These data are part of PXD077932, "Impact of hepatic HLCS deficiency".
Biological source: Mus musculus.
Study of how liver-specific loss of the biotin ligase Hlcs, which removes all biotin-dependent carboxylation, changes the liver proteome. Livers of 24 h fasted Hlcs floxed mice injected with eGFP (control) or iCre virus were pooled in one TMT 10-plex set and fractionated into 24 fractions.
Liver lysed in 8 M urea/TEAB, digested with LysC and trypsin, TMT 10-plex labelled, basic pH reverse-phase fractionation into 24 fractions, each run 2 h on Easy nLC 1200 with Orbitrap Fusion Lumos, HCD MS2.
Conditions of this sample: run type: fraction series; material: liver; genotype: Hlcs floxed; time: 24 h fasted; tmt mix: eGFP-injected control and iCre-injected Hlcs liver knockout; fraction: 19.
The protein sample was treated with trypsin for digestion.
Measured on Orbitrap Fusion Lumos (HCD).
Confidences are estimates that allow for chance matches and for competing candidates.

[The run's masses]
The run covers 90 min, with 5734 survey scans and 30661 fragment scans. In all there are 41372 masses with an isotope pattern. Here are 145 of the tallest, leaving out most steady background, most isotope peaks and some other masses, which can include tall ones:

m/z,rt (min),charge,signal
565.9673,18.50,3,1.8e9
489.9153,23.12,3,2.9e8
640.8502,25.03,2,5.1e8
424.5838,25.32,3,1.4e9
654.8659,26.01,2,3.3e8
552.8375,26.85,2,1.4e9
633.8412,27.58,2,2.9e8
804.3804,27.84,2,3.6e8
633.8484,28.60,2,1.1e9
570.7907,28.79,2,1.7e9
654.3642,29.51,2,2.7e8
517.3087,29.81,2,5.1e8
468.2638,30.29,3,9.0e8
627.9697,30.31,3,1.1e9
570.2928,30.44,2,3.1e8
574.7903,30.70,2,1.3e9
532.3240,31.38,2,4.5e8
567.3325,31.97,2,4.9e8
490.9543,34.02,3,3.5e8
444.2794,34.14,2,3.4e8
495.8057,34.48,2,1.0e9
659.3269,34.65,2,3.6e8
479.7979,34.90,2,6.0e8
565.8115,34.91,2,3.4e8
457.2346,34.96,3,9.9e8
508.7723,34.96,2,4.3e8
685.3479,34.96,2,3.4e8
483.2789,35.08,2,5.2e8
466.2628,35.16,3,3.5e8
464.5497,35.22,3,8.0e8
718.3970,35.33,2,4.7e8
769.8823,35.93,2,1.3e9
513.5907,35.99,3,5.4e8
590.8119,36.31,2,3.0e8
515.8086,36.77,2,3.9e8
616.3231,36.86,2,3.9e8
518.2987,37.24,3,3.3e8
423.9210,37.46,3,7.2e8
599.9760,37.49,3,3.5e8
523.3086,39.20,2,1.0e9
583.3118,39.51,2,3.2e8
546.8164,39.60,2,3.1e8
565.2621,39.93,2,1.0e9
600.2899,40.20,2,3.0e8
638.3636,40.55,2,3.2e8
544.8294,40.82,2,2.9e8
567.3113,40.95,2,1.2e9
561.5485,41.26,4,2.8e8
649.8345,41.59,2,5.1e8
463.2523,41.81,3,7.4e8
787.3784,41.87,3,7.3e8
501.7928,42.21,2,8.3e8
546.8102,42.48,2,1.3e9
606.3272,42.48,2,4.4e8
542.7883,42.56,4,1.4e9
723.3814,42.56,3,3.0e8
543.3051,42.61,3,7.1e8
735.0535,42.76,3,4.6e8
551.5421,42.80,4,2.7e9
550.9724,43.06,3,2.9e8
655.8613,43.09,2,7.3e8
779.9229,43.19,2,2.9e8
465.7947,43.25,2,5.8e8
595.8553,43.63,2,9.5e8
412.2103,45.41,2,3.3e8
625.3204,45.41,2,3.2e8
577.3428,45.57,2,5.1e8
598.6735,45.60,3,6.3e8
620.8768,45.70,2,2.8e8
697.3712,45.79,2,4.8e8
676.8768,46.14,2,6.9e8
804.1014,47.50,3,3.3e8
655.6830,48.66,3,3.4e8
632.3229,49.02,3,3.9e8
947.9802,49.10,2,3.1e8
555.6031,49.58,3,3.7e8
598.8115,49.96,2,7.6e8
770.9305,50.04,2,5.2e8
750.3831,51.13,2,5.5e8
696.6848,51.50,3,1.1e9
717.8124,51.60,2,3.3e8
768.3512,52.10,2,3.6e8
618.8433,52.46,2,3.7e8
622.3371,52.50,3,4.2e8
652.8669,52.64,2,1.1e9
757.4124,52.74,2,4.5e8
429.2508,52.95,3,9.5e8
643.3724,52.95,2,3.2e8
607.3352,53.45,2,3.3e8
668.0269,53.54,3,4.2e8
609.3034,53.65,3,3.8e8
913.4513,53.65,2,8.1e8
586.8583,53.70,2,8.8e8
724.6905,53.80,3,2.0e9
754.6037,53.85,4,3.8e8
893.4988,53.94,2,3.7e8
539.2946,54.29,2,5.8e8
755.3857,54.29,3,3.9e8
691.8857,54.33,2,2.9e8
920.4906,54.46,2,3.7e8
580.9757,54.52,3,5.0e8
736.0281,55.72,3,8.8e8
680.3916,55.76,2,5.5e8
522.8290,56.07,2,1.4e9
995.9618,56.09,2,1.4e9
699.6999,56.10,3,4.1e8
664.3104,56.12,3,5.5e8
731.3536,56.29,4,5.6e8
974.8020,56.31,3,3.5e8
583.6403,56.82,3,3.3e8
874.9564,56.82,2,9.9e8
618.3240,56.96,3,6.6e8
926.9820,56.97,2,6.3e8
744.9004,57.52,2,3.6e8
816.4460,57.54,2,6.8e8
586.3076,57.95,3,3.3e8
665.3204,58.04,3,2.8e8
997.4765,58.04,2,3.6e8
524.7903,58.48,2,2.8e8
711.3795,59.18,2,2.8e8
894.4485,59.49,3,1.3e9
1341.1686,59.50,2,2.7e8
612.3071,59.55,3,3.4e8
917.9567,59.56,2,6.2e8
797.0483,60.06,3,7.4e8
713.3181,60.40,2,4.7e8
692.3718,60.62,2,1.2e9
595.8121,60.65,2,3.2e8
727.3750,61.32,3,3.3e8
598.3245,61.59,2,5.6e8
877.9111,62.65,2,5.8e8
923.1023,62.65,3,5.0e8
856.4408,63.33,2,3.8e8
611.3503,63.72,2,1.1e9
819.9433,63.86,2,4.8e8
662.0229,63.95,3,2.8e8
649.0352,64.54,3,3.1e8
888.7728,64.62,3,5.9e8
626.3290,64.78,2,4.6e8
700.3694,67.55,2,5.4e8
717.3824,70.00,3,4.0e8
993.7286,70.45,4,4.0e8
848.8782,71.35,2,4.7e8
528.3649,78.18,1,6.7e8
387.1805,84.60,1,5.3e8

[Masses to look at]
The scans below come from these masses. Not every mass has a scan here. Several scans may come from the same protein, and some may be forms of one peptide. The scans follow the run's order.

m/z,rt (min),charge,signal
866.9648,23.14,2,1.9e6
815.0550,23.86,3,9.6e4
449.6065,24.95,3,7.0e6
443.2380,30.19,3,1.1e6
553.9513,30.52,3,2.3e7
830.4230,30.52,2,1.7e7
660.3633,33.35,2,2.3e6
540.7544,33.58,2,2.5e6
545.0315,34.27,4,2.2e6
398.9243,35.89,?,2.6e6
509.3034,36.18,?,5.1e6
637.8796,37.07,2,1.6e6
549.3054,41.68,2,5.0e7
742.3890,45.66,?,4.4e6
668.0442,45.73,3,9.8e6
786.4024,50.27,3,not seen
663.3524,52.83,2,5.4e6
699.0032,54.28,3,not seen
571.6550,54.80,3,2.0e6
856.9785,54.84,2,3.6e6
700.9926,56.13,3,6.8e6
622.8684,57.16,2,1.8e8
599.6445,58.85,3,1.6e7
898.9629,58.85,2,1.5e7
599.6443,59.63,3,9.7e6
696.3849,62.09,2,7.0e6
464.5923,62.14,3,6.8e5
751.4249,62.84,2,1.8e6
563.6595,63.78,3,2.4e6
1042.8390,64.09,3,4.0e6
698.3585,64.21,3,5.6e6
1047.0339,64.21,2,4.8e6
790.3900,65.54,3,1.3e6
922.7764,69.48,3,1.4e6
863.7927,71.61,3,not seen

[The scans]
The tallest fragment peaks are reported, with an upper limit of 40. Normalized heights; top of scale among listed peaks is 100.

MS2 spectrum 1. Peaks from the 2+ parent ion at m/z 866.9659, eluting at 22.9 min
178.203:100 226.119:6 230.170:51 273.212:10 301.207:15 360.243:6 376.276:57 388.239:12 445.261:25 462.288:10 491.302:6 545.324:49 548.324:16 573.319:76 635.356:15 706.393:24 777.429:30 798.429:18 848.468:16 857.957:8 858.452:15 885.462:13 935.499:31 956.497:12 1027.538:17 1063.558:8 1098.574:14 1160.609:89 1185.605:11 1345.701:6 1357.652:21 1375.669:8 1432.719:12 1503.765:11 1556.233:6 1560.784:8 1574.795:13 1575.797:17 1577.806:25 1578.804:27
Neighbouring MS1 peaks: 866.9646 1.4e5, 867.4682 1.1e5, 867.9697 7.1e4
Ion assignments:
376.28,y1 +K[+229.1629]
491.30,y2 +D
548.32,y3 +G
635.36,y4 +S
706.39,y5 +A
777.43,y6 +A
848.47,y7 +A
935.50,y8 +S
1063.56,y9 +Q
1160.61,y10 +P
1345.70,y12 +GQ
1432.72,y13 +S
301.21,b1 +[+229.1629]-A
388.24,b2 +S
445.26,b3 +G
573.32,b4 +Q
798.43,b6 +PQ
885.46,b7 +S
956.50,b8 +A
1027.54,b9 +A
1098.57,b10 +A
1185.61,b11 +S
1357.65,b13 +GD
273.21,a1
360.24,a2
545.32,a4
857.96,p-H2O++
858.45,p-NH3++
226.12,int(QP)
230.17,intact tag
Leading candidate: [+229.1629]-ASGQPQSAAASGDK[+229.1629] - firm

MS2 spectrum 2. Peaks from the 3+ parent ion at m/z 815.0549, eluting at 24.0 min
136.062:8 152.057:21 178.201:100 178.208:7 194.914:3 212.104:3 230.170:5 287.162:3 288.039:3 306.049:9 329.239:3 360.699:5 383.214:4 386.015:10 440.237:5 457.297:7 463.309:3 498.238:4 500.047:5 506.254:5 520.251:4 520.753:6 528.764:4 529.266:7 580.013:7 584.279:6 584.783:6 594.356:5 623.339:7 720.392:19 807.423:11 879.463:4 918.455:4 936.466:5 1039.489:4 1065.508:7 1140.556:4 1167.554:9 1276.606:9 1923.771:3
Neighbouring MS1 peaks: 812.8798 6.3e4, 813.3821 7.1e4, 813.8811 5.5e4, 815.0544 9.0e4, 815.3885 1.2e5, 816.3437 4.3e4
Ion assignments:
463.31,y2 +SK[+229.1629]
623.34,y3 +C[+57.0215]
720.39,y4 +P
360.70,y4++
807.42,y5 +S
936.47,y6 +E
1065.51,y7 +E
1276.61,y9 +PN
329.24,b1 +[+229.1629]-V
457.30,b2 +Q
594.36,b3 +H
383.21,b5++ +NG
879.46,b6 +N
440.24,b6++
1039.49,b7 +C[+57.0215]
520.25,b7++
1167.55,b8 +Q
584.28,b8++
918.46,y6-H2O
230.17,intact tag
584.78,b8++ isotope
Leading candidate: [+229.1629]-VQHNGNC[+57.0215]QPNEESPC[+57.0215]SK[+229.1629] - firm

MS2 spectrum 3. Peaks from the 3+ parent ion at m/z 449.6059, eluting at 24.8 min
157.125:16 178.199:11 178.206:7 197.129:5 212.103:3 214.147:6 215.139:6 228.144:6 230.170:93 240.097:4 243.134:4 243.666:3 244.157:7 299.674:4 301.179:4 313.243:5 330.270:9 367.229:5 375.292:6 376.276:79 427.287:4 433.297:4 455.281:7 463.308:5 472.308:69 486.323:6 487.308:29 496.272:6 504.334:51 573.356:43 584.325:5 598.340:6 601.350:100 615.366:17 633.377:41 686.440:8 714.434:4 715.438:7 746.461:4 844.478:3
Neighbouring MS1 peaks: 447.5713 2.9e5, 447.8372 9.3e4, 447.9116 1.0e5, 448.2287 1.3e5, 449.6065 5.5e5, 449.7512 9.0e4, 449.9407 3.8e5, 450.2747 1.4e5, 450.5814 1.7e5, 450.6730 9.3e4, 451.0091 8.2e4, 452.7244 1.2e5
Ion assignments:
376.28,y1 +K[+229.1629]
504.33,y2 +Q
633.38,y3 +E
746.46,y4 +L
472.31,b2 +K[+229.1629]N
601.35,b3 +E
301.18,b3++
714.43,b4 +L
486.32,y2-H2O
487.31,y2-NH3
244.16,y2-NH3++
615.37,y3-H2O
455.28,b2-NH3
228.14,b2-NH3++
584.33,b3-NH3
330.27,a1
573.36,a3
686.44,a4
215.14,int(EL-CO)
243.13,int(EL)
230.17,intact tag
Leading candidate: K[+229.1629]NELEQK[+229.1629] - good

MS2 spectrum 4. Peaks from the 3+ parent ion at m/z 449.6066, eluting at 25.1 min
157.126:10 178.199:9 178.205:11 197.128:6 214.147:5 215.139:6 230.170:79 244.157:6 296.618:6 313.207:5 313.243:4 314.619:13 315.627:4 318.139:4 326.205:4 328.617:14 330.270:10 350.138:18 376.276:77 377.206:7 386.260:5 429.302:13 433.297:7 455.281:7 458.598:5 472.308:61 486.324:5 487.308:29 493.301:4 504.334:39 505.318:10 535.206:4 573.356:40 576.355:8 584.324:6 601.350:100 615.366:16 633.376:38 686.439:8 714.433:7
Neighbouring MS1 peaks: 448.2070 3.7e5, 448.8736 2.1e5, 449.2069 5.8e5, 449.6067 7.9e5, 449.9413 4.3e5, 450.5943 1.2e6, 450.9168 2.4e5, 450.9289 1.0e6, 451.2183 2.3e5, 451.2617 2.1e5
Same precursor as scan 3 and at about the same time. Recurring here: that scan's b2, b3, b4, y1, y2 and y3.
Ion assignments:
376.28,y1 +K[+229.1629]
504.33,y2 +Q
633.38,y3 +E
472.31,b2 +K[+229.1629]N
601.35,b3 +E
714.43,b4 +L
486.32,y2-H2O
487.31,y2-NH3
244.16,y2-NH3++
615.37,y3-H2O
455.28,b2-NH3
584.32,b3-NH3
330.27,a1
573.36,a3
686.44,a4
230.17,intact tag
Leading candidate: K[+229.1629]NELEQK[+229.1629] - good

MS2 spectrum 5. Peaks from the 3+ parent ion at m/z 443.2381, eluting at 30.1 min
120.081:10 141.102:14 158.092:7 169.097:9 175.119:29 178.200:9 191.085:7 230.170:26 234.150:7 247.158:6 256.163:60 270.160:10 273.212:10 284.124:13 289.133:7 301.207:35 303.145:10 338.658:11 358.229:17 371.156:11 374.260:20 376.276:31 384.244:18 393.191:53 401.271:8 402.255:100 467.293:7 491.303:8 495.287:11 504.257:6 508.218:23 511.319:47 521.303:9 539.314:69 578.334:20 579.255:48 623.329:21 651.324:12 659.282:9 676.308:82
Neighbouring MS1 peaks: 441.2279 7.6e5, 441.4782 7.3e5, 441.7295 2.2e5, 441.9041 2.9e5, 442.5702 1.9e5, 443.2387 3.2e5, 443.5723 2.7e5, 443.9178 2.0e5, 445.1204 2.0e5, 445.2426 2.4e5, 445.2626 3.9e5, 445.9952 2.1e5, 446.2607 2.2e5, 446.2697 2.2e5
Ion assignments:
175.12,y1 +R
393.19,y3 +SM
508.22,y4 +D
579.26,y5 +A
676.31,y6 +P
338.66,y6++
301.21,b1 +[+229.1629]-A
402.26,b2 +T
539.31,b3 +H
270.16,b3++
158.09,y1-NH3
289.13,y2-NH3
659.28,y6-NH3
384.24,b2-H2O
521.30,b3-H2O
273.21,a1
374.26,a2
511.32,a3
141.10,int(PA-CO)
169.10,int(PA)
284.12,int(PAD)
371.16,int(PADS)
230.17,intact tag
Leading candidate: [+229.1629]-ATHLPADSMR - firm

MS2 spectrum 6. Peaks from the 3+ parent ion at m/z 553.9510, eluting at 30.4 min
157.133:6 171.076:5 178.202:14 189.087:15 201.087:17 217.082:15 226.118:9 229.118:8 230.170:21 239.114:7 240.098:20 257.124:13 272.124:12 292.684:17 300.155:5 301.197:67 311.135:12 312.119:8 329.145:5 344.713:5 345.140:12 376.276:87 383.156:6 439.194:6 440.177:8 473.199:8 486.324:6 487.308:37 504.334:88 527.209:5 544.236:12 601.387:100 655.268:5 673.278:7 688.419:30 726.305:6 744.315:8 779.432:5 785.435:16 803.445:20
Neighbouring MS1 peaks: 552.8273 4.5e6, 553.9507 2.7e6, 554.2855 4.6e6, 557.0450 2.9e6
Ion assignments:
376.28,y1 +K[+229.1629]
504.33,y2 +Q
601.39,y3 +P
301.20,y3++
688.42,y4 +S
344.71,y4++
803.45,y5 +D
217.08,b2 +SE
345.14,b3 +Q
473.20,b4 +Q
544.24,b5 +A
673.28,b6 +E
744.32,b7 +A
486.32,y2-H2O
487.31,y2-NH3
292.68,y3-NH3++
785.44,y5-H2O
527.21,b5-NH3
655.27,b6-H2O
726.31,b7-H2O
189.09,a2
201.09,int(AE)
226.12,int(PQ)
229.12,int(LD)
257.12,int(QQ)
272.12,int(AEA)
300.16,int(ALD)
311.14,int(QAE-H2O)
329.15,int(QAE)
230.17,intact tag
Leading candidate: SEQQAEALDSPQK[+229.1629] - firm

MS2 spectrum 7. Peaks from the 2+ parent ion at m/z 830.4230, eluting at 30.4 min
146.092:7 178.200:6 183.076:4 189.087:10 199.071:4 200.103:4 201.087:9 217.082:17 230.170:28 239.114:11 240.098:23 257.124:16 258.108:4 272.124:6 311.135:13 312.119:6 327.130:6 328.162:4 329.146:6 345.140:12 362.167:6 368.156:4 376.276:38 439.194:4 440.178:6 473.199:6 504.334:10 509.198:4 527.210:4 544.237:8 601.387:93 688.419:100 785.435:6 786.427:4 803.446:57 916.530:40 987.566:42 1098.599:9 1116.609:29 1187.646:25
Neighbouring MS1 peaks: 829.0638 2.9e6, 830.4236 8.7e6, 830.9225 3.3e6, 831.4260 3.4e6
Same neutral mass as scan 6, in a different charge state and at about the same time. The peaks in common include that scan's b3, b4, b5, y1, y2, y3, y4 and y5.
Ion assignments:
376.28,y1 +K[+229.1629]
504.33,y2 +Q
601.39,y3 +P
688.42,y4 +S
803.45,y5 +D
916.53,y6 +L
987.57,y7 +A
1116.61,y8 +E
1187.65,y9 +A
217.08,b2 +SE
345.14,b3 +Q
473.20,b4 +Q
544.24,b5 +A
785.44,y5-H2O
786.43,y5-NH3
1098.60,y8-H2O
199.07,b2-H2O
327.13,b3-H2O
527.21,b5-NH3
189.09,a2
183.08,int(AE-H2O)
200.10,int(QA)
201.09,int(AE)
240.10,int(EQ-H2O)
257.12,int(QQ)
258.11,int(EQ)
272.12,int(AEA)
311.14,int(QAE-H2O)
328.16,int(QQA)
329.15,int(QAE)
230.17,intact tag
Leading candidate: SEQQAEALDSPQK[+229.1629] - firm

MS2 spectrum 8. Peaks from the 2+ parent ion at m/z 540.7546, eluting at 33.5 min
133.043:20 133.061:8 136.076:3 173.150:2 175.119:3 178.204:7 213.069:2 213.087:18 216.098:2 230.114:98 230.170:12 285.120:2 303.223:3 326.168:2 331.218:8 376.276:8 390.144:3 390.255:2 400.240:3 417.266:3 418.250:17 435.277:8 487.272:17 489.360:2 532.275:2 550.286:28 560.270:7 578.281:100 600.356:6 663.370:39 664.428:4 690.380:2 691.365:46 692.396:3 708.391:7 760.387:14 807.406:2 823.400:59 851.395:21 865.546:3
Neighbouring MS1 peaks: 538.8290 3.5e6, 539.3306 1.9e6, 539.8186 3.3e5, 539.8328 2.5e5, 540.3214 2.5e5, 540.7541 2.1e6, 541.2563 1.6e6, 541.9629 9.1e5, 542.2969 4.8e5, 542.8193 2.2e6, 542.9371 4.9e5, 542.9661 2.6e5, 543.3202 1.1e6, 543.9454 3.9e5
Ion assignments:
133.06,y1 +N
230.11,y2 +P
390.14,y3 +C[+57.0215]
331.22,b1 +[+229.1629]-T
418.25,b2 +S
578.28,b3 +C[+57.0215]
691.37,b4 +L
851.40,b5 +C[+57.0215]
213.09,y2-NH3
400.24,b2-H2O
560.27,b3-H2O
303.22,a1
390.26,a2
550.29,a3
663.37,a4
823.40,a5
133.04,imm C(cam)
230.17,intact tag
Leading candidate: [+229.1629]-TSC[+57.0215]LC[+57.0215]PN - firm

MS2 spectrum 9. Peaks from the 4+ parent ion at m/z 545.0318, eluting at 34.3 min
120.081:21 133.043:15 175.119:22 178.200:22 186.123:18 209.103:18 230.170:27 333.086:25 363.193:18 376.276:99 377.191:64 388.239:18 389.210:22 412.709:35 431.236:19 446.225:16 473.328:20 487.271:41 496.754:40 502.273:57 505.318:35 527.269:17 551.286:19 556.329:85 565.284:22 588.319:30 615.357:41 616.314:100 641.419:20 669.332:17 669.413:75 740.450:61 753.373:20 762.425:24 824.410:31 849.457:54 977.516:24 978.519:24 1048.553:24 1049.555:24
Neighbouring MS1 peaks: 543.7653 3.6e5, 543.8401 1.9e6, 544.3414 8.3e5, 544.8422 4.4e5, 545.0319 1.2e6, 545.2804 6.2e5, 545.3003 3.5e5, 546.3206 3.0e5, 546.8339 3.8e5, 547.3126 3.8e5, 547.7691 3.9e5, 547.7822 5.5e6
Ion assignments:
175.12,y1 +R
431.24,y3 +QQ
502.27,y4 +A
615.36,y5 +L
762.43,y6 +F
849.46,y7 +S
977.52,y8 +Q
1048.55,y9 +A
487.27,b3 +[+229.1629]-AGE
616.31,b4 +E
753.37,b5 +H
377.19,b5++
824.41,b6 +A
412.71,b6++
496.75,b8++ +PA
565.28,b9++ +H
588.32,a4
209.10,int(HA)
120.08,imm F
230.17,intact tag
978.52,y8 isotope
1049.56,y9 isotope
Leading candidate: [+229.1629]-AGEEHAPAHAQSFLAQQR - firm

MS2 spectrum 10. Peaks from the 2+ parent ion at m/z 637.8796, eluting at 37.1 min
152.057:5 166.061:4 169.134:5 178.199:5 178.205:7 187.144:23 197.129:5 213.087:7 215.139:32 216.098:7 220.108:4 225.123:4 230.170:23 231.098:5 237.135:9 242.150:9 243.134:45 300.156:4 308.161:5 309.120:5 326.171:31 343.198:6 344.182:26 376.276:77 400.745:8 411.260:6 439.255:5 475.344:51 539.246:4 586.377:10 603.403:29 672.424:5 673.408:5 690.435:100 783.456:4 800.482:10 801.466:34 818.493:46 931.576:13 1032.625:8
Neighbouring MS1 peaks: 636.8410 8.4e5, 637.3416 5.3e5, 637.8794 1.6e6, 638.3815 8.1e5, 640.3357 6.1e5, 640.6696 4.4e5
Ion assignments:
376.28,y1 +K[+229.1629]
475.34,y2 +V
603.40,y3 +Q
690.44,y4 +S
818.49,y5 +Q
931.58,y6 +L
1032.63,y7 +T
243.13,b2 +LE
344.18,b3 +T
586.38,y3-NH3
672.42,y4-H2O
673.41,y4-NH3
800.48,y5-H2O
801.47,y5-NH3
400.75,y5-H2O++
225.12,b2-H2O
326.17,b3-H2O
439.26,b4-H2O
215.14,a2
213.09,int(ET-H2O)
216.10,int(QS)
231.10,int(ET)
242.15,int(LQ)
343.20,int(TLQ)
230.17,intact tag
Leading candidate: LETLQSQVK[+229.1629] - firm

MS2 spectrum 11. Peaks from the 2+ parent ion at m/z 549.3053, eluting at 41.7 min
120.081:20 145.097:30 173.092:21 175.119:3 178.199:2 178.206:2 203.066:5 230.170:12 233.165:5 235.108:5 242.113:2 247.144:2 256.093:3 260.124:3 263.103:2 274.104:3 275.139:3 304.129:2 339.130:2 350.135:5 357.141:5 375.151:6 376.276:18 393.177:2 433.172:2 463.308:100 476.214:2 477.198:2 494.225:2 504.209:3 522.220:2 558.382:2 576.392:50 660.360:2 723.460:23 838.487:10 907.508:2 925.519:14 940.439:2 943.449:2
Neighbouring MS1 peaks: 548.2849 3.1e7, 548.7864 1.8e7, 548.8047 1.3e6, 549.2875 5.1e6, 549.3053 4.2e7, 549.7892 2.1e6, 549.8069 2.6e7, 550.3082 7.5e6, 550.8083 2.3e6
Ion assignments:
376.28,y1 +K[+229.1629]
463.31,y2 +S
576.39,y3 +I
723.46,y4 +F
838.49,y5 +D
925.52,y6 +S
173.09,b2 +TA
260.12,b3 +S
375.15,b4 +D
522.22,b5 +F
558.38,y3-H2O
907.51,y6-H2O
242.11,b3-H2O
357.14,b4-H2O
504.21,b5-H2O
145.10,a2
494.23,a5
203.07,int(SD)
235.11,int(DF-CO)
256.09,int(ASD-H2O)
263.10,int(DF)
274.10,int(ASD)
350.14,int(SDF)
120.08,imm F
230.17,intact tag
Leading candidate: TASDFISK[+229.1629] - firm

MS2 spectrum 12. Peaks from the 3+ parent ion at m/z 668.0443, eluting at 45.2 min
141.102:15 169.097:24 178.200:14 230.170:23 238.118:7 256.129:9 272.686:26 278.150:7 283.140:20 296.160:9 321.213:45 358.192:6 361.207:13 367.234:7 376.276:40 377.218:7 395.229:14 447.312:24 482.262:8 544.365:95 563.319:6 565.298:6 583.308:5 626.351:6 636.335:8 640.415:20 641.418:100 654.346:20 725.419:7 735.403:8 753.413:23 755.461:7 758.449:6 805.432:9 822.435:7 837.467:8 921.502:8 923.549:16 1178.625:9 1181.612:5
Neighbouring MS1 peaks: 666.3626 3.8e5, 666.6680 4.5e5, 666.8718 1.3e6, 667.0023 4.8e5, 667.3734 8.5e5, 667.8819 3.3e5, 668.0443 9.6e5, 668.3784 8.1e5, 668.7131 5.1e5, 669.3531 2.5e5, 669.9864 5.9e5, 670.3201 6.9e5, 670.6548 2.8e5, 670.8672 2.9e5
Ion assignments:
230.17,intact tag
Leading candidate: GIIFNNGPTWK[+229.1629]DVRR - tentative

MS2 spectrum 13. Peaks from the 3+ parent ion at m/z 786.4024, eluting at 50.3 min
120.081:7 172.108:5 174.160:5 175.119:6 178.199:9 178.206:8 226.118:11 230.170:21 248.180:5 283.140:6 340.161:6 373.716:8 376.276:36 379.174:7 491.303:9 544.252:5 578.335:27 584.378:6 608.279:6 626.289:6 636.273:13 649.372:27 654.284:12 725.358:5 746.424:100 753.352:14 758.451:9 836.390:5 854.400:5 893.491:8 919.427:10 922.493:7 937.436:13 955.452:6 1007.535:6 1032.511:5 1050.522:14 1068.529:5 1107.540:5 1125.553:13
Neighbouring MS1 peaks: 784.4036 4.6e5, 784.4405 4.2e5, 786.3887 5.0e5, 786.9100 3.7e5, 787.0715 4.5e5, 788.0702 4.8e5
Ion assignments:
376.28,y1 +K[+229.1629]
491.30,y2 +D
578.34,y3 +S
649.37,y4 +A
746.42,y5 +P
373.72,y5++
893.49,y6 +F
1007.54,y7 +N
654.28,b6
753.35,b7 +V
854.40,b8 +T
955.45,b9 +T
1068.53,b10 +L
1125.55,b11 +G
636.27,b6-H2O
836.39,b8-H2O
937.44,b9-H2O
1050.52,b10-H2O
1107.54,b11-H2O
626.29,a6
725.36,a7
226.12,int(PQ)
283.14,int(GPQ)
340.16,int(PQN)
120.08,imm F
230.17,intact tag
Leading candidate: ESVNSHVTTLGPQNFPASDK[+229.1629] - firm

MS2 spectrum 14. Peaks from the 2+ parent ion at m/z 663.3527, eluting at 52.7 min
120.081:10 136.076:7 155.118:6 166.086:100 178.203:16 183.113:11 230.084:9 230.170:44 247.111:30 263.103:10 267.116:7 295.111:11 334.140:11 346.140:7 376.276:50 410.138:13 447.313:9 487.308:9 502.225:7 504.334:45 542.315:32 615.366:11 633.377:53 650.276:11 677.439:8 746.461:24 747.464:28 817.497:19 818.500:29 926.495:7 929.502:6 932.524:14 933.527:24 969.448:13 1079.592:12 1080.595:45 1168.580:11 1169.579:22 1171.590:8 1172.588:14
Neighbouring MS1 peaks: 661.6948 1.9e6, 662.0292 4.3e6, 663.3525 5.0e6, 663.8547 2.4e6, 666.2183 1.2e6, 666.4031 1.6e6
Ion assignments:
376.28,y1 +K[+229.1629]
504.33,y2 +Q
633.38,y3 +E
746.46,y4 +L
817.50,y5 +A
932.52,y6 +D
1079.59,y7 +F
247.11,b2 +VM[+15.9949]
487.31,y2-NH3
615.37,y3-H2O
183.11,b2-CH4SO
334.14,int(FDA)
410.14,int(M[+15.9949]FD)
120.08,imm F
230.17,intact tag
Leading candidate: VM[+15.9949]FDALEQK[+229.1629] - firm

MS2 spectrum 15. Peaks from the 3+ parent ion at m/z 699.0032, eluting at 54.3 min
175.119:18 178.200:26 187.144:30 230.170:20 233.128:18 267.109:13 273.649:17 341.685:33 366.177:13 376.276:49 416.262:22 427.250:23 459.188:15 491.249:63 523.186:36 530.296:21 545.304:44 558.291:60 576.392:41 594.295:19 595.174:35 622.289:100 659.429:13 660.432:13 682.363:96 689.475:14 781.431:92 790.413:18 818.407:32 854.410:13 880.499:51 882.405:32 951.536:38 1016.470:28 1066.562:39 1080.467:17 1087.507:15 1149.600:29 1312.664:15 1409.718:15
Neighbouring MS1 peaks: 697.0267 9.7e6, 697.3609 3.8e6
Ion assignments:
175.12,y1 +R
416.26,y3 +IQ
545.30,y4 +E
682.36,y5 +H
341.69,y5++
781.43,y6 +V
880.50,y7 +V
951.54,y8 +A
1066.56,y9 +D
491.25,b2 +[+229.1629]-M[+15.9949]N
622.29,b3 +M
882.41,b5 +PY
1149.60,y10-CH4SO
1312.66,y11-CH4SO
1409.72,y12-CH4SO
427.25,b2-CH4SO
558.29,b3-CH4SO
818.41,b5-CH4SO
1080.47,b7-CH4SO
594.30,a3
854.41,a5
267.11,int(HE)
366.18,int(VHE)
523.19,int(PYM[+15.9949]D)
230.17,intact tag
Leading candidate: [+229.1629]-M[+15.9949]NMPYM[+15.9949]DAVVHEIQR - firm

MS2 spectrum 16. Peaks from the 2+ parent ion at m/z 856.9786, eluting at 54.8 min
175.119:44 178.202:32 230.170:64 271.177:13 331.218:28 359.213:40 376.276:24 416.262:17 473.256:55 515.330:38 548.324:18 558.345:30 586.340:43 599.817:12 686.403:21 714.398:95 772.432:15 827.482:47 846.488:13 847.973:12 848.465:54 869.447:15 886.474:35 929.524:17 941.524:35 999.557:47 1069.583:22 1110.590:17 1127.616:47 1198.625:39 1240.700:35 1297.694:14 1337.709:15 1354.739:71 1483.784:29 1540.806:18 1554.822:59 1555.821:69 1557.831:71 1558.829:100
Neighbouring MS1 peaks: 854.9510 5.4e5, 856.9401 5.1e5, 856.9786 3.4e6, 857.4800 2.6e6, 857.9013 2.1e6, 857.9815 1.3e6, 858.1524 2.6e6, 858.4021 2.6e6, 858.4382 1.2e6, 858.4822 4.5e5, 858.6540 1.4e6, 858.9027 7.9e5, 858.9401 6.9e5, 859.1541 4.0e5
Ion assignments:
175.12,y1 +R
416.26,y4 +GAI
515.33,y5 +V
772.43,y7 +QE
886.47,y8 +N
999.56,y9 +L
1127.62,y10 +Q
1240.70,y11 +L
359.21,b1 +[+229.1629]-E
473.26,b2 +N
586.34,b3 +L
714.40,b4 +Q
827.48,b5 +L
941.52,b6 +N
1069.58,b7 +Q
1198.63,b8 +E
1297.69,b9 +V
271.18,y2-NH3
869.45,y8-NH3
1110.59,y10-NH3
331.22,a1
558.35,a3
686.40,a4
847.97,p-H2O++
848.47,p-NH3++
230.17,intact tag
Leading candidate: [+229.1629]-ENLQLNQEVGAIR - firm

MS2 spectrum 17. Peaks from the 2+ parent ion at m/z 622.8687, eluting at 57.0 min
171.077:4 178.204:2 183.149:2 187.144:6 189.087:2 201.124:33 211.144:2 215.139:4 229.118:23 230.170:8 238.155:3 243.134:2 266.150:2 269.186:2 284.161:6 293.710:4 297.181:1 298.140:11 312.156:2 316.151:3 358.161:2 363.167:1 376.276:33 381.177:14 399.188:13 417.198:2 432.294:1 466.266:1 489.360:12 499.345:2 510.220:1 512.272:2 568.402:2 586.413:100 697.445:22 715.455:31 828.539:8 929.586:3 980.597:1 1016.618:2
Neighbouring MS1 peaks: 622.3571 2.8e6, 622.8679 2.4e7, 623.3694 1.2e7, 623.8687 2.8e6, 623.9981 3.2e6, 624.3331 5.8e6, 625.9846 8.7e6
Ion assignments:
376.28,y1 +K[+229.1629]
489.36,y2 +L
586.41,y3 +P
715.46,y4 +E
828.54,y5 +I
929.59,y6 +T
1016.62,y7 +S
229.12,b2 +DL
316.15,b3 +S
417.20,b4 +T
568.40,y3-H2O
697.45,y4-H2O
298.14,b3-H2O
399.19,b4-H2O
512.27,b5-H2O
201.12,a2
171.08,int(ST-H2O)
183.15,int(PL-CO)
187.14,int(TI-CO)
189.09,int(ST)
211.14,int(PL)
215.14,int(TI)
243.13,int(IE)
230.17,intact tag
Leading candidate: DLSTIEPLK[+229.1629] - tentative or DISTLEPLK[+229.1629] - tentative
I/L variants: identical fragment masses.

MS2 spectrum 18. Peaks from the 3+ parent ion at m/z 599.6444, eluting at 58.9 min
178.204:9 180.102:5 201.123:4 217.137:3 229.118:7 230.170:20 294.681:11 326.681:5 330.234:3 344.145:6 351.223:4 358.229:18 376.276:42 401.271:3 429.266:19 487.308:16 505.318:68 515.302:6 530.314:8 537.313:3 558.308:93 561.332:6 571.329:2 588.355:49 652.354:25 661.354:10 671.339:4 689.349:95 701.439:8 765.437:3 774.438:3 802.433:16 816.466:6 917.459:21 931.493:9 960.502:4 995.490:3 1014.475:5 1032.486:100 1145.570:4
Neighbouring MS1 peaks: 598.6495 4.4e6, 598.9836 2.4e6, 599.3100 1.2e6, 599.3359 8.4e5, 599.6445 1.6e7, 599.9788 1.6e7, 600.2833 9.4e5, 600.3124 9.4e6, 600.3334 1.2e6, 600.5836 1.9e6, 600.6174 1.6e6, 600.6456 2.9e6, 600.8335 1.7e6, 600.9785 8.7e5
Ion assignments:
376.28,y1 +K[+229.1629]
505.32,y2 +E
652.35,y3 +M[+15.9949]
326.68,y3++
765.44,y4 +L
995.49,y6 +DD
358.23,b1 +[+229.1629]-Q
429.27,b2 +A
558.31,b3 +E
689.35,b4 +M
802.43,b5 +L
917.46,b6 +D
1032.49,b7 +D
1145.57,b8 +L
487.31,y2-H2O
588.36,y3-CH4SO
294.68,y3-CH4SO++
701.44,y4-CH4SO
816.47,y5-CH4SO
931.49,y6-CH4SO
671.34,b4-H2O
1014.48,b7-H2O
330.23,a1
401.27,a2
530.31,a3
661.35,a4
774.44,a5
201.12,int(LD-CO)
229.12,int(LD)
344.15,int(LDD)
230.17,intact tag
Leading candidate: [+229.1629]-QAEMLDDLM[+15.9949]EK[+229.1629] - firm

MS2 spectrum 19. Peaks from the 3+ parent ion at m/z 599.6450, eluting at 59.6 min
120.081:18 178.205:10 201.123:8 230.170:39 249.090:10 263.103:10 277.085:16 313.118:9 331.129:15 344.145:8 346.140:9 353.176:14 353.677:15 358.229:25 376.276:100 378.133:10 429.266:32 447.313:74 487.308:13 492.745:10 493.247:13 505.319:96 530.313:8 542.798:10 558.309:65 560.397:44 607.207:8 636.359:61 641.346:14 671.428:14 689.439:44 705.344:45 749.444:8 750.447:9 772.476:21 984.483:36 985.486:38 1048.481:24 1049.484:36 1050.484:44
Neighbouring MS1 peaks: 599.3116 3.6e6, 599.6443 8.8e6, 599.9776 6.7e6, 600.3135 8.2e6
Same precursor as scan 18. A modification may sit on another residue here, which would move the fragments between the two sites. Shared peaks include scan 18's b1, b2, b3, y1 and y2.
Ion assignments:
376.28,y1 +K[+229.1629]
505.32,y2 +E
636.36,y3 +M
749.44,y4 +L
358.23,b1 +[+229.1629]-Q
429.27,b2 +A
558.31,b3 +E
705.34,b4 +M[+15.9949]
1048.48,b7 +LDD
487.31,y2-H2O
641.35,b4-CH4SO
984.48,b7-CH4SO
530.31,a3
249.09,int(EM[+15.9949]-CO)
277.09,int(EM[+15.9949])
344.15,int(LDD)
230.17,intact tag
985.49,b7-CH4SO isotope
Leading candidate: [+229.1629]-QAEM[+15.9949]LDDLMEK[+229.1629] - firm

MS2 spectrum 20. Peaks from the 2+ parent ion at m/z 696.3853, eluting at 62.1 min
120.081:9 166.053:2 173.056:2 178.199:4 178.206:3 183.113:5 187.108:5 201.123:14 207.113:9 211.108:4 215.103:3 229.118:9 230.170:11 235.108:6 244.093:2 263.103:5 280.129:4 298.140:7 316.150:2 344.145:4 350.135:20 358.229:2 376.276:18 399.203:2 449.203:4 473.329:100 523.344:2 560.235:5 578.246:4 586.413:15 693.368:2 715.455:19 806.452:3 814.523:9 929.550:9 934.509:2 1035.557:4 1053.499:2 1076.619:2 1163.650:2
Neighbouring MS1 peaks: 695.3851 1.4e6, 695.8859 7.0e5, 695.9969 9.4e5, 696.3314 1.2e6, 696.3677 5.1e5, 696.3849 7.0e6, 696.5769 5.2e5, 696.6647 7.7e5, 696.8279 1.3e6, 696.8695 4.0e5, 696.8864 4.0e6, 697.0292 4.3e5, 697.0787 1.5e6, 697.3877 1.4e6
Ion assignments:
376.28,y1 +K[+229.1629]
473.33,y2 +P
586.41,y3 +L
715.46,y4 +E
814.52,y5 +V
929.55,y6 +D
1076.62,y7 +F
1163.65,y8 +S
229.12,b2 +EV
316.15,b3 +S
578.25,b5 +FD
211.11,b2-H2O
298.14,b3-H2O
560.24,b5-H2O
201.12,a2
187.11,int(VS)
207.11,int(SF-CO)
215.10,int(DV)
235.11,int(SF)
263.10,int(FD)
344.15,int(DVE)
350.14,int(SFD)
449.20,int(VSFD)
120.08,imm F
230.17,intact tag
Leading candidate: EVSFDVELPK[+229.1629] - firm

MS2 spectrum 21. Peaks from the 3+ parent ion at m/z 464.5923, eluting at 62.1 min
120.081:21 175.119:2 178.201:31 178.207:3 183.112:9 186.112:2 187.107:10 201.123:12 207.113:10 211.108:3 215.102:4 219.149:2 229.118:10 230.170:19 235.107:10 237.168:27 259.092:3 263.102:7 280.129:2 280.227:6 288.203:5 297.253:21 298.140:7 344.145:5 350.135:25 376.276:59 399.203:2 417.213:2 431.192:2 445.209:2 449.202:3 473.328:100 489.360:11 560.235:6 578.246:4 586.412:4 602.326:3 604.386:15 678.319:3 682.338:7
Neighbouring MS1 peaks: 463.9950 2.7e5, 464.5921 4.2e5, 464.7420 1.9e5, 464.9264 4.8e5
Same neutral mass as scan 20, at another charge and at about the same time. Shared peaks include that scan's b2, b5, y1, y2 and y3.
Ion assignments:
376.28,y1 +K[+229.1629]
473.33,y2 +P
237.17,y2++
586.41,y3 +L
229.12,b2 +EV
578.25,b5 +SFD
211.11,b2-H2O
298.14,b3-H2O
445.21,b4-H2O
560.24,b5-H2O
201.12,a2
187.11,int(VS)
207.11,int(SF-CO)
215.10,int(DV)
235.11,int(SF)
263.10,int(FD)
344.15,int(DVE)
350.14,int(SFD)
449.20,int(VSFD)
120.08,imm F
230.17,intact tag
Leading candidate: EVSFDVELPK[+229.1629] - firm

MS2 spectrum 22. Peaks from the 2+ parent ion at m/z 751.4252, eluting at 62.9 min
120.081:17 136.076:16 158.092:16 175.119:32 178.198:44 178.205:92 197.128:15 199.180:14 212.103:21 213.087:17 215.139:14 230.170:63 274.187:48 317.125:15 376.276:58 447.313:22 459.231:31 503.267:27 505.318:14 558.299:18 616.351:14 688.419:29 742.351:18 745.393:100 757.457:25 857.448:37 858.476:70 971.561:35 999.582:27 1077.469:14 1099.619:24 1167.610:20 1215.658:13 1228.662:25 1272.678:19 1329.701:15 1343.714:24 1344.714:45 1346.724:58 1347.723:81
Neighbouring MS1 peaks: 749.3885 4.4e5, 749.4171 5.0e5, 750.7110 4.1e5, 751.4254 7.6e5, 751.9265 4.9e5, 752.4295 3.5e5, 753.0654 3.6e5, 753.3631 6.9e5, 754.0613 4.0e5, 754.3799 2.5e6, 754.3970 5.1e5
Ion assignments:
175.12,y1 +R
274.19,y2 +V
757.46,y6
999.58,y8 +LE
1215.66,y10 +SE
503.27,b3 +[+229.1629]-GSE
616.35,b4 +L
745.39,b5 +E
858.48,b6 +L
971.56,b7 +L
1099.62,b8 +Q
1228.66,b9 +E
158.09,y1-NH3
230.17,intact tag
Leading candidate: [+229.1629]-GSELELLQEVR - firm

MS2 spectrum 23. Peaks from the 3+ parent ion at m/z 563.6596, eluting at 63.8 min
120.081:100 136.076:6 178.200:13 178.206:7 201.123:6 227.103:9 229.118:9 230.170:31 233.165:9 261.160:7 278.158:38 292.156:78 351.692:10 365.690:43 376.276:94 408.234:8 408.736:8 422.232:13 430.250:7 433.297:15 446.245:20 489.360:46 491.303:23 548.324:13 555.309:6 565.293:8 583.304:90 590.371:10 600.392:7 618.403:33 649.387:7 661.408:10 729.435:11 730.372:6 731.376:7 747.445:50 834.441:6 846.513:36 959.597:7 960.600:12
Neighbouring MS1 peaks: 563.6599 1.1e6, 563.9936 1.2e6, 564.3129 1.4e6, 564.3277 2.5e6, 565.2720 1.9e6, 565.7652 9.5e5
Ion assignments:
376.28,y1 +K[+229.1629]
489.36,y2 +L
618.40,y3 +E
747.45,y4 +E
846.51,y5 +V
959.60,y6 +L
430.25,b2 +[+229.1629]-EA
583.30,b3 +H[+15.9949]
292.16,b3++
730.37,b4 +F
365.69,b4++
422.23,b5++ +L
600.39,y3-H2O
729.44,y4-H2O
565.29,b3-H2O
555.31,a3
201.12,int(VE-CO)
229.12,int(VE)
233.17,int(FL-CO)
261.16,int(FL)
120.08,imm F
230.17,intact tag
Leading candidate: [+229.1629]-EAH[+15.9949]FLVEELK[+229.1629] - fair

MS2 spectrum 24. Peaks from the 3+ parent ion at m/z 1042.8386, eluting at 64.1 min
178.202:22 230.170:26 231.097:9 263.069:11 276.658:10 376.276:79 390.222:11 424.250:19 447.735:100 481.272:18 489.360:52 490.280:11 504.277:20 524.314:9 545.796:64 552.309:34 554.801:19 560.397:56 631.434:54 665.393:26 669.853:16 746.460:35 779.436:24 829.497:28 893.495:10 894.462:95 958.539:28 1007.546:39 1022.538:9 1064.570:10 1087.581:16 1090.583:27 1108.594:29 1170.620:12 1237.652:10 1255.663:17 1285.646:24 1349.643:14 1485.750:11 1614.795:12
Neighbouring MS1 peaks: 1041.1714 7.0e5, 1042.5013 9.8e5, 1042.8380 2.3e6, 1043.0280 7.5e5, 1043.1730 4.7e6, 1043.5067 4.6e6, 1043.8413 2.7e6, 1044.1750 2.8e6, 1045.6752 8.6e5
Ion assignments:
376.28,y1 +K[+229.1629]
489.36,y2 +L
560.40,y3 +A
631.43,y4 +A
746.46,y5 +D
893.50,y6 +M[+15.9949]
1022.54,y7 +E
424.25,b2 +[+229.1629]-GH
481.27,b3 +G
552.31,b4 +A
276.66,b4++
665.39,b5 +L
779.44,b6 +N
390.22,b6++
894.46,b7 +D
447.74,b7++
1007.55,b8 +L
504.28,b8++
1108.59,b9 +T
554.80,b9++
1255.66,b10 +F
1485.75,b12 +TE
1614.80,b13 +E
829.50,y6-CH4SO
958.54,y7-CH4SO
1087.58,y8-CH4SO
1349.64,y10-CH4SO
1090.58,b9-H2O
545.80,b9-H2O++
1237.65,b10-H2O
669.85,b11-H2O++
524.31,a4
231.10,int(TE)
263.07,int(DM[+15.9949])
230.17,intact tag
Leading candidate: [+229.1629]-GHGALNDLTFTEEVDM[+15.9949]EEM[+15.9949]DAALK[+229.1629] - firm

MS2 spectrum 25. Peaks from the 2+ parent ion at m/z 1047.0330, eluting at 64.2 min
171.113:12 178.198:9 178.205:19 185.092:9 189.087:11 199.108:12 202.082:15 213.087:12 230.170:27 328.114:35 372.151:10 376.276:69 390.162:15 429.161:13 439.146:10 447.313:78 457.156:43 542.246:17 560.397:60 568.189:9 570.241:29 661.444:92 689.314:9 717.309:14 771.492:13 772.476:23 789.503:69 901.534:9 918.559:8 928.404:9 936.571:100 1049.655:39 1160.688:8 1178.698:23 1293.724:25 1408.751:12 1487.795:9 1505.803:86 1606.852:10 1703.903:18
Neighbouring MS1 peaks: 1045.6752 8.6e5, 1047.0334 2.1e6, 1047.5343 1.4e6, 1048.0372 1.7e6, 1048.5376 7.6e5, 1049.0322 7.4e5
Ion assignments:
376.28,y1 +K[+229.1629]
447.31,y2 +A
560.40,y3 +L
661.44,y4 +T
789.50,y5 +Q
936.57,y6 +F
1049.66,y7 +L
1178.70,y8 +E
1293.72,y9 +D
1408.75,y10 +D
1505.80,y11 +P
1606.85,y12 +T
1703.90,y13 +P
189.09,b2 +TS
390.16,b4 +NS
771.49,y5-H2O
772.48,y5-NH3
918.56,y6-H2O
1160.69,y8-H2O
1487.80,y11-H2O
372.15,b4-H2O
171.11,int(PT-CO)
185.09,int(SP)
199.11,int(PT)
202.08,int(SN)
213.09,int(PD)
328.11,int(PDD)
429.16,int(TPDD)
457.16,int(PDDE)
570.24,int(PDDEL)
717.31,int(PDDELF)
230.17,intact tag
Leading candidate: TSNSPTPDDELFQTLAK[+229.1629] - firm

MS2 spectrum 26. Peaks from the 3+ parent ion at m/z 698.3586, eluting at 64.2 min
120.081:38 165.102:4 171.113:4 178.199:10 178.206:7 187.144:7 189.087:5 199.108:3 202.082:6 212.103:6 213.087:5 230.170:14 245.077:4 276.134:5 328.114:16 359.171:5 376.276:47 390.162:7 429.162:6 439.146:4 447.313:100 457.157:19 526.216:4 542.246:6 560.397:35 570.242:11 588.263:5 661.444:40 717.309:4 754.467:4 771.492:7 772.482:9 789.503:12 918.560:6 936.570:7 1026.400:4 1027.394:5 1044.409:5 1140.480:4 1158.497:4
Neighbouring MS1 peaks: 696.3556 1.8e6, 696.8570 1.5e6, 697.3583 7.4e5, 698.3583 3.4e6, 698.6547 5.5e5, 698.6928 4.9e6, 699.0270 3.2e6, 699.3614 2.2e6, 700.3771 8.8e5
Same neutral mass as scan 25, at another charge and at about the same time. Recurring here: scan 25's b2, b4, y1, y2, y3, y4, y5 and y6.
Ion assignments:
376.28,y1 +K[+229.1629]
447.31,y2 +A
560.40,y3 +L
661.44,y4 +T
789.50,y5 +Q
936.57,y6 +F
189.09,b2 +TS
390.16,b4 +NS
588.26,b6 +PT
1044.41,b10
771.49,y5-H2O
772.48,y5-NH3
918.56,y6-H2O
1026.40,b10-H2O
1027.39,b10-NH3
171.11,int(PT-CO)
199.11,int(PT)
202.08,int(SN)
213.09,int(PD)
245.08,int(DE)
276.13,int(FQ)
328.11,int(PDD)
429.16,int(TPDD)
457.16,int(PDDE)
526.22,int(PTPDD)
570.24,int(PDDEL)
717.31,int(PDDELF)
120.08,imm F
230.17,intact tag
Leading candidate: TSNSPTPDDELFQTLAK[+229.1629] - firm

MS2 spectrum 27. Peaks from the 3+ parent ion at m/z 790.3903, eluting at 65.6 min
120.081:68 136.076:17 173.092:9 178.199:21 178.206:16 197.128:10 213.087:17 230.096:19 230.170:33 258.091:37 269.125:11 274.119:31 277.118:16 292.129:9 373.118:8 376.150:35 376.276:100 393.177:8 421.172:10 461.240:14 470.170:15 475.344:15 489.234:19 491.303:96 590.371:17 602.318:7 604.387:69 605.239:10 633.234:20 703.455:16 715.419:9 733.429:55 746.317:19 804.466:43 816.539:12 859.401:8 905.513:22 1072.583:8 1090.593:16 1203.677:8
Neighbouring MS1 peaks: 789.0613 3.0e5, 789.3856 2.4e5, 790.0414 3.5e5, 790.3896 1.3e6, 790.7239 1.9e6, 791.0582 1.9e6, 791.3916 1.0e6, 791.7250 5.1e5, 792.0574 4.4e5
Ion assignments:
376.28,y1 +K[+229.1629]
491.30,y2 +D
604.39,y3 +I
733.43,y4 +E
804.47,y5 +A
905.51,y6 +T
1090.59,y8 +GQ
1203.68,y9 +L
292.13,b3 +GSF
421.17,b4 +E
715.42,y4-H2O
1072.58,y8-H2O
274.12,b3-H2O
393.18,a4
173.09,int(TA)
213.09,int(PD)
230.10,int(PC[+57.0215]-CO)
258.09,int(PC[+57.0215])
277.12,int(FE)
373.12,int(C[+57.0215]PD)
376.15,int(PDY)
470.17,int(PC[+57.0215]PD)
489.23,int(PDYI)
602.32,int(PDYIL)
633.23,int(PC[+57.0215]PDY)
746.32,int(PC[+57.0215]PDYI)
120.08,imm F
136.08,imm Y
230.17,intact tag
Leading candidate: GSFEPC[+57.0215]PDYILGQTAEIDK[+229.1629] - firm

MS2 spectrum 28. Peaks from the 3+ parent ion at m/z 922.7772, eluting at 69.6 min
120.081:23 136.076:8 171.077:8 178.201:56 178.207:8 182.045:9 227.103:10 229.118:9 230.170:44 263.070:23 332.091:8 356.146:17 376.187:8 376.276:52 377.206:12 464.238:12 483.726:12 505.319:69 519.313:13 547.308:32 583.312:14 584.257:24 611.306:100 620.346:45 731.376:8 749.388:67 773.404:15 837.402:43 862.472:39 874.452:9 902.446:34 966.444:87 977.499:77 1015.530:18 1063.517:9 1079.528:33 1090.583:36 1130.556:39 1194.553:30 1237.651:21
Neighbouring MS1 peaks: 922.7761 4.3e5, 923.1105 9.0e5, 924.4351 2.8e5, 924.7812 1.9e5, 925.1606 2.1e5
Ion assignments:
376.28,y1 +K[+229.1629]
505.32,y2 +E
620.35,y3 +D
749.39,y4 +E
862.47,y5 +I
977.50,y6 +D
1090.58,y7 +I
1237.65,y8 +F
377.21,b1 +[+229.1629]-M[+15.9949]
464.24,b2 +S
611.31,b3 +F
837.40,b5 +PE
966.44,b6 +E
1079.53,b7 +L
1194.55,b8 +D
731.38,y4-H2O
547.31,b3-CH4SO
773.40,b5-CH4SO
902.45,b6-CH4SO
1015.53,b7-CH4SO
1130.56,b8-CH4SO
583.31,a3
227.10,int(PE)
229.12,int(LD)
263.07,int(DM[+15.9949])
356.15,int(PEE)
376.19,int(FID)
584.26,int(PEELD)
120.08,imm F
230.17,intact tag
Leading candidate: [+229.1629]-M[+15.9949]SFPEELDM[+15.9949]STFIDIEDEK[+229.1629] - firm

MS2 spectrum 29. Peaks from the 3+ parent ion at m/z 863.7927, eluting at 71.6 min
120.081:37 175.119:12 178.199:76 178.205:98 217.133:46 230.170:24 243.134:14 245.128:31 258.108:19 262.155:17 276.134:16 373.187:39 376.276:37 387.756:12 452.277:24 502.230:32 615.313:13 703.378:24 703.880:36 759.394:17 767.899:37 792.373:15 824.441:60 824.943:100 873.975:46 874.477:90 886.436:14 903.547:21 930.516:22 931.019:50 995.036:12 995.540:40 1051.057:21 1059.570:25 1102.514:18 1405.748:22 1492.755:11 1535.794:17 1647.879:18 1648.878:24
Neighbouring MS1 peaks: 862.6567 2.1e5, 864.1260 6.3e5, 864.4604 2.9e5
Ion assignments:
376.28,y1 +K[+229.1629]
387.76,y4++ +LRE
903.55,y5 +E
452.28,y5++
1405.75,y10
703.38,y10++
767.90,y11++ +E
1647.88,y12 +L
824.44,y12++
873.98,y13++ +V
930.52,y14++ +L
995.04,y15++ +E
373.19,int(PFQ)
502.23,int(PFQE)
615.31,int(PFQEL)
120.08,imm F
230.17,intact tag
703.88,y10++ isotope
824.94,y12++ isotope
874.48,y13++ isotope
1648.88,y12 isotope
Leading candidate: LDPFQELVLESNSVDELREK[+229.1629] - good

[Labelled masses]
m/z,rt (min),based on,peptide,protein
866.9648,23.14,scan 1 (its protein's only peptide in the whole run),[+229.1629]-ASGQPQSAAASGDK[+229.1629],Arfgap1 (rests on one peptide)
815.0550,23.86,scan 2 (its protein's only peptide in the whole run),[+229.1629]-VQHNGNC[+57.0215]QPNEESPC[+57.0215]SK[+229.1629],Srek1 (rests on one peptide)
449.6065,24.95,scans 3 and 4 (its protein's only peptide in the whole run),K[+229.1629]NELEQK[+229.1629],Psmd14 (rests on one peptide)
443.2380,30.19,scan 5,[+229.1629]-ATHLPADSMR,Usp47
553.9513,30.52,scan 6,SEQQAEALDSPQK[+229.1629],Lrrfip1
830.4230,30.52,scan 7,SEQQAEALDSPQK[+229.1629],Lrrfip1
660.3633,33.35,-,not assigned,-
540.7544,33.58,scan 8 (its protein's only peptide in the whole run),[+229.1629]-TSC[+57.0215]LC[+57.0215]PN,Hsd17b11 (rests on one peptide)
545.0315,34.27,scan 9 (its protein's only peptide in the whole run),[+229.1629]-AGEEHAPAHAQSFLAQQR,Hook2 (rests on one peptide)
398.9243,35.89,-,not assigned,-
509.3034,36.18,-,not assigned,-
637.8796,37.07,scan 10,LETLQSQVK[+229.1629],Dnajc10
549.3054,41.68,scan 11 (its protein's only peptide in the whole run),TASDFISK[+229.1629],Gsn (rests on one peptide)
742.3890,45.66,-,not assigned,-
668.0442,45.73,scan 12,GIIFNNGPTWK[+229.1629]DVRR (uncertain),"Cyp2e1, if the peptide is right"
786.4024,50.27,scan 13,ESVNSHVTTLGPQNFPASDK[+229.1629],Dnajc10
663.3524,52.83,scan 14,VM[+15.9949]FDALEQK[+229.1629],Usp47
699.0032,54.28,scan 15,[+229.1629]-M[+15.9949]NMPYM[+15.9949]DAVVHEIQR,Cyp2e1
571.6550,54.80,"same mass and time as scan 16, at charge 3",[+229.1629]-ENLQLNQEVGAIR,Pter
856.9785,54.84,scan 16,[+229.1629]-ENLQLNQEVGAIR,Pter
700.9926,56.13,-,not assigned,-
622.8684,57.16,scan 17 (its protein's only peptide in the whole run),DLSTIEPLK[+229.1629] (I or L uncertain),Anp32a (or a close relative) (rests on one peptide)
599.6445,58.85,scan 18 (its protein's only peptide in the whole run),[+229.1629]-QAEMLDDLM[+15.9949]EK[+229.1629],Ak2 (rests on one peptide)
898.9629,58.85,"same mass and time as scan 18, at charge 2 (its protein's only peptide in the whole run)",[+229.1629]-QAEMLDDLM[+15.9949]EK[+229.1629],Ak2 (rests on one peptide)
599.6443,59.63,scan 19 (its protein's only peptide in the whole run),[+229.1629]-QAEM[+15.9949]LDDLMEK[+229.1629],Ak2 (rests on one peptide)
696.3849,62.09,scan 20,EVSFDVELPK[+229.1629],Itih3
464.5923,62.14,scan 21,EVSFDVELPK[+229.1629],Itih3
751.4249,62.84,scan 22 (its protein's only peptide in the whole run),[+229.1629]-GSELELLQEVR,Trim21 (rests on one peptide)
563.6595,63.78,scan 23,[+229.1629]-EAH[+15.9949]FLVEELK[+229.1629] (uncertain),"Cyp2e1, if the peptide is right"
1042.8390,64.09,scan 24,[+229.1629]-GHGALNDLTFTEEVDM[+15.9949]EEM[+15.9949]DAALK[+229.1629],Itih3
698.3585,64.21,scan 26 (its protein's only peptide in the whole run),TSNSPTPDDELFQTLAK[+229.1629],Cpn1 (rests on one peptide)
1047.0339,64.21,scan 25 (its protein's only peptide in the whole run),TSNSPTPDDELFQTLAK[+229.1629],Cpn1 (rests on one peptide)
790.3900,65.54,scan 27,GSFEPC[+57.0215]PDYILGQTAEIDK[+229.1629],Lrrfip1
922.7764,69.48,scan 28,[+229.1629]-M[+15.9949]SFPEELDM[+15.9949]STFIDIEDEK[+229.1629],Usp47
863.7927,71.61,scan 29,LDPFQELVLESNSVDELREK[+229.1629],Usp47

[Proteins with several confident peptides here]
- Scans 5, 14, 28 and 29: 4 peptides of Ubiquitin carboxyl-terminal hydrolase 47 (Usp47, Q8BY87). These scans cover residues 279-287, 409-427, 752-761 and 1240-1259 of its 1376 residues.
- Scans 6, 7 and 27: 2 peptides of Leucine-rich repeat flightless-interacting protein 1 (Lrrfip1, Q3UZ39). These scans cover residues 376-394 and 538-550 of its 729 residues.
- Scans 10 and 13: 2 peptides of DnaJ homolog subfamily C member 10 (Dnajc10, Q9DC23). These scans cover residues 449-468 and 779-787 of its 793 residues.
- Scans 20, 21 and 24: 2 peptides of Inter-alpha-trypsin inhibitor heavy chain H3 (Itih3, Q61704). These scans cover residues 76-85 and 521-544 of its 889 residues.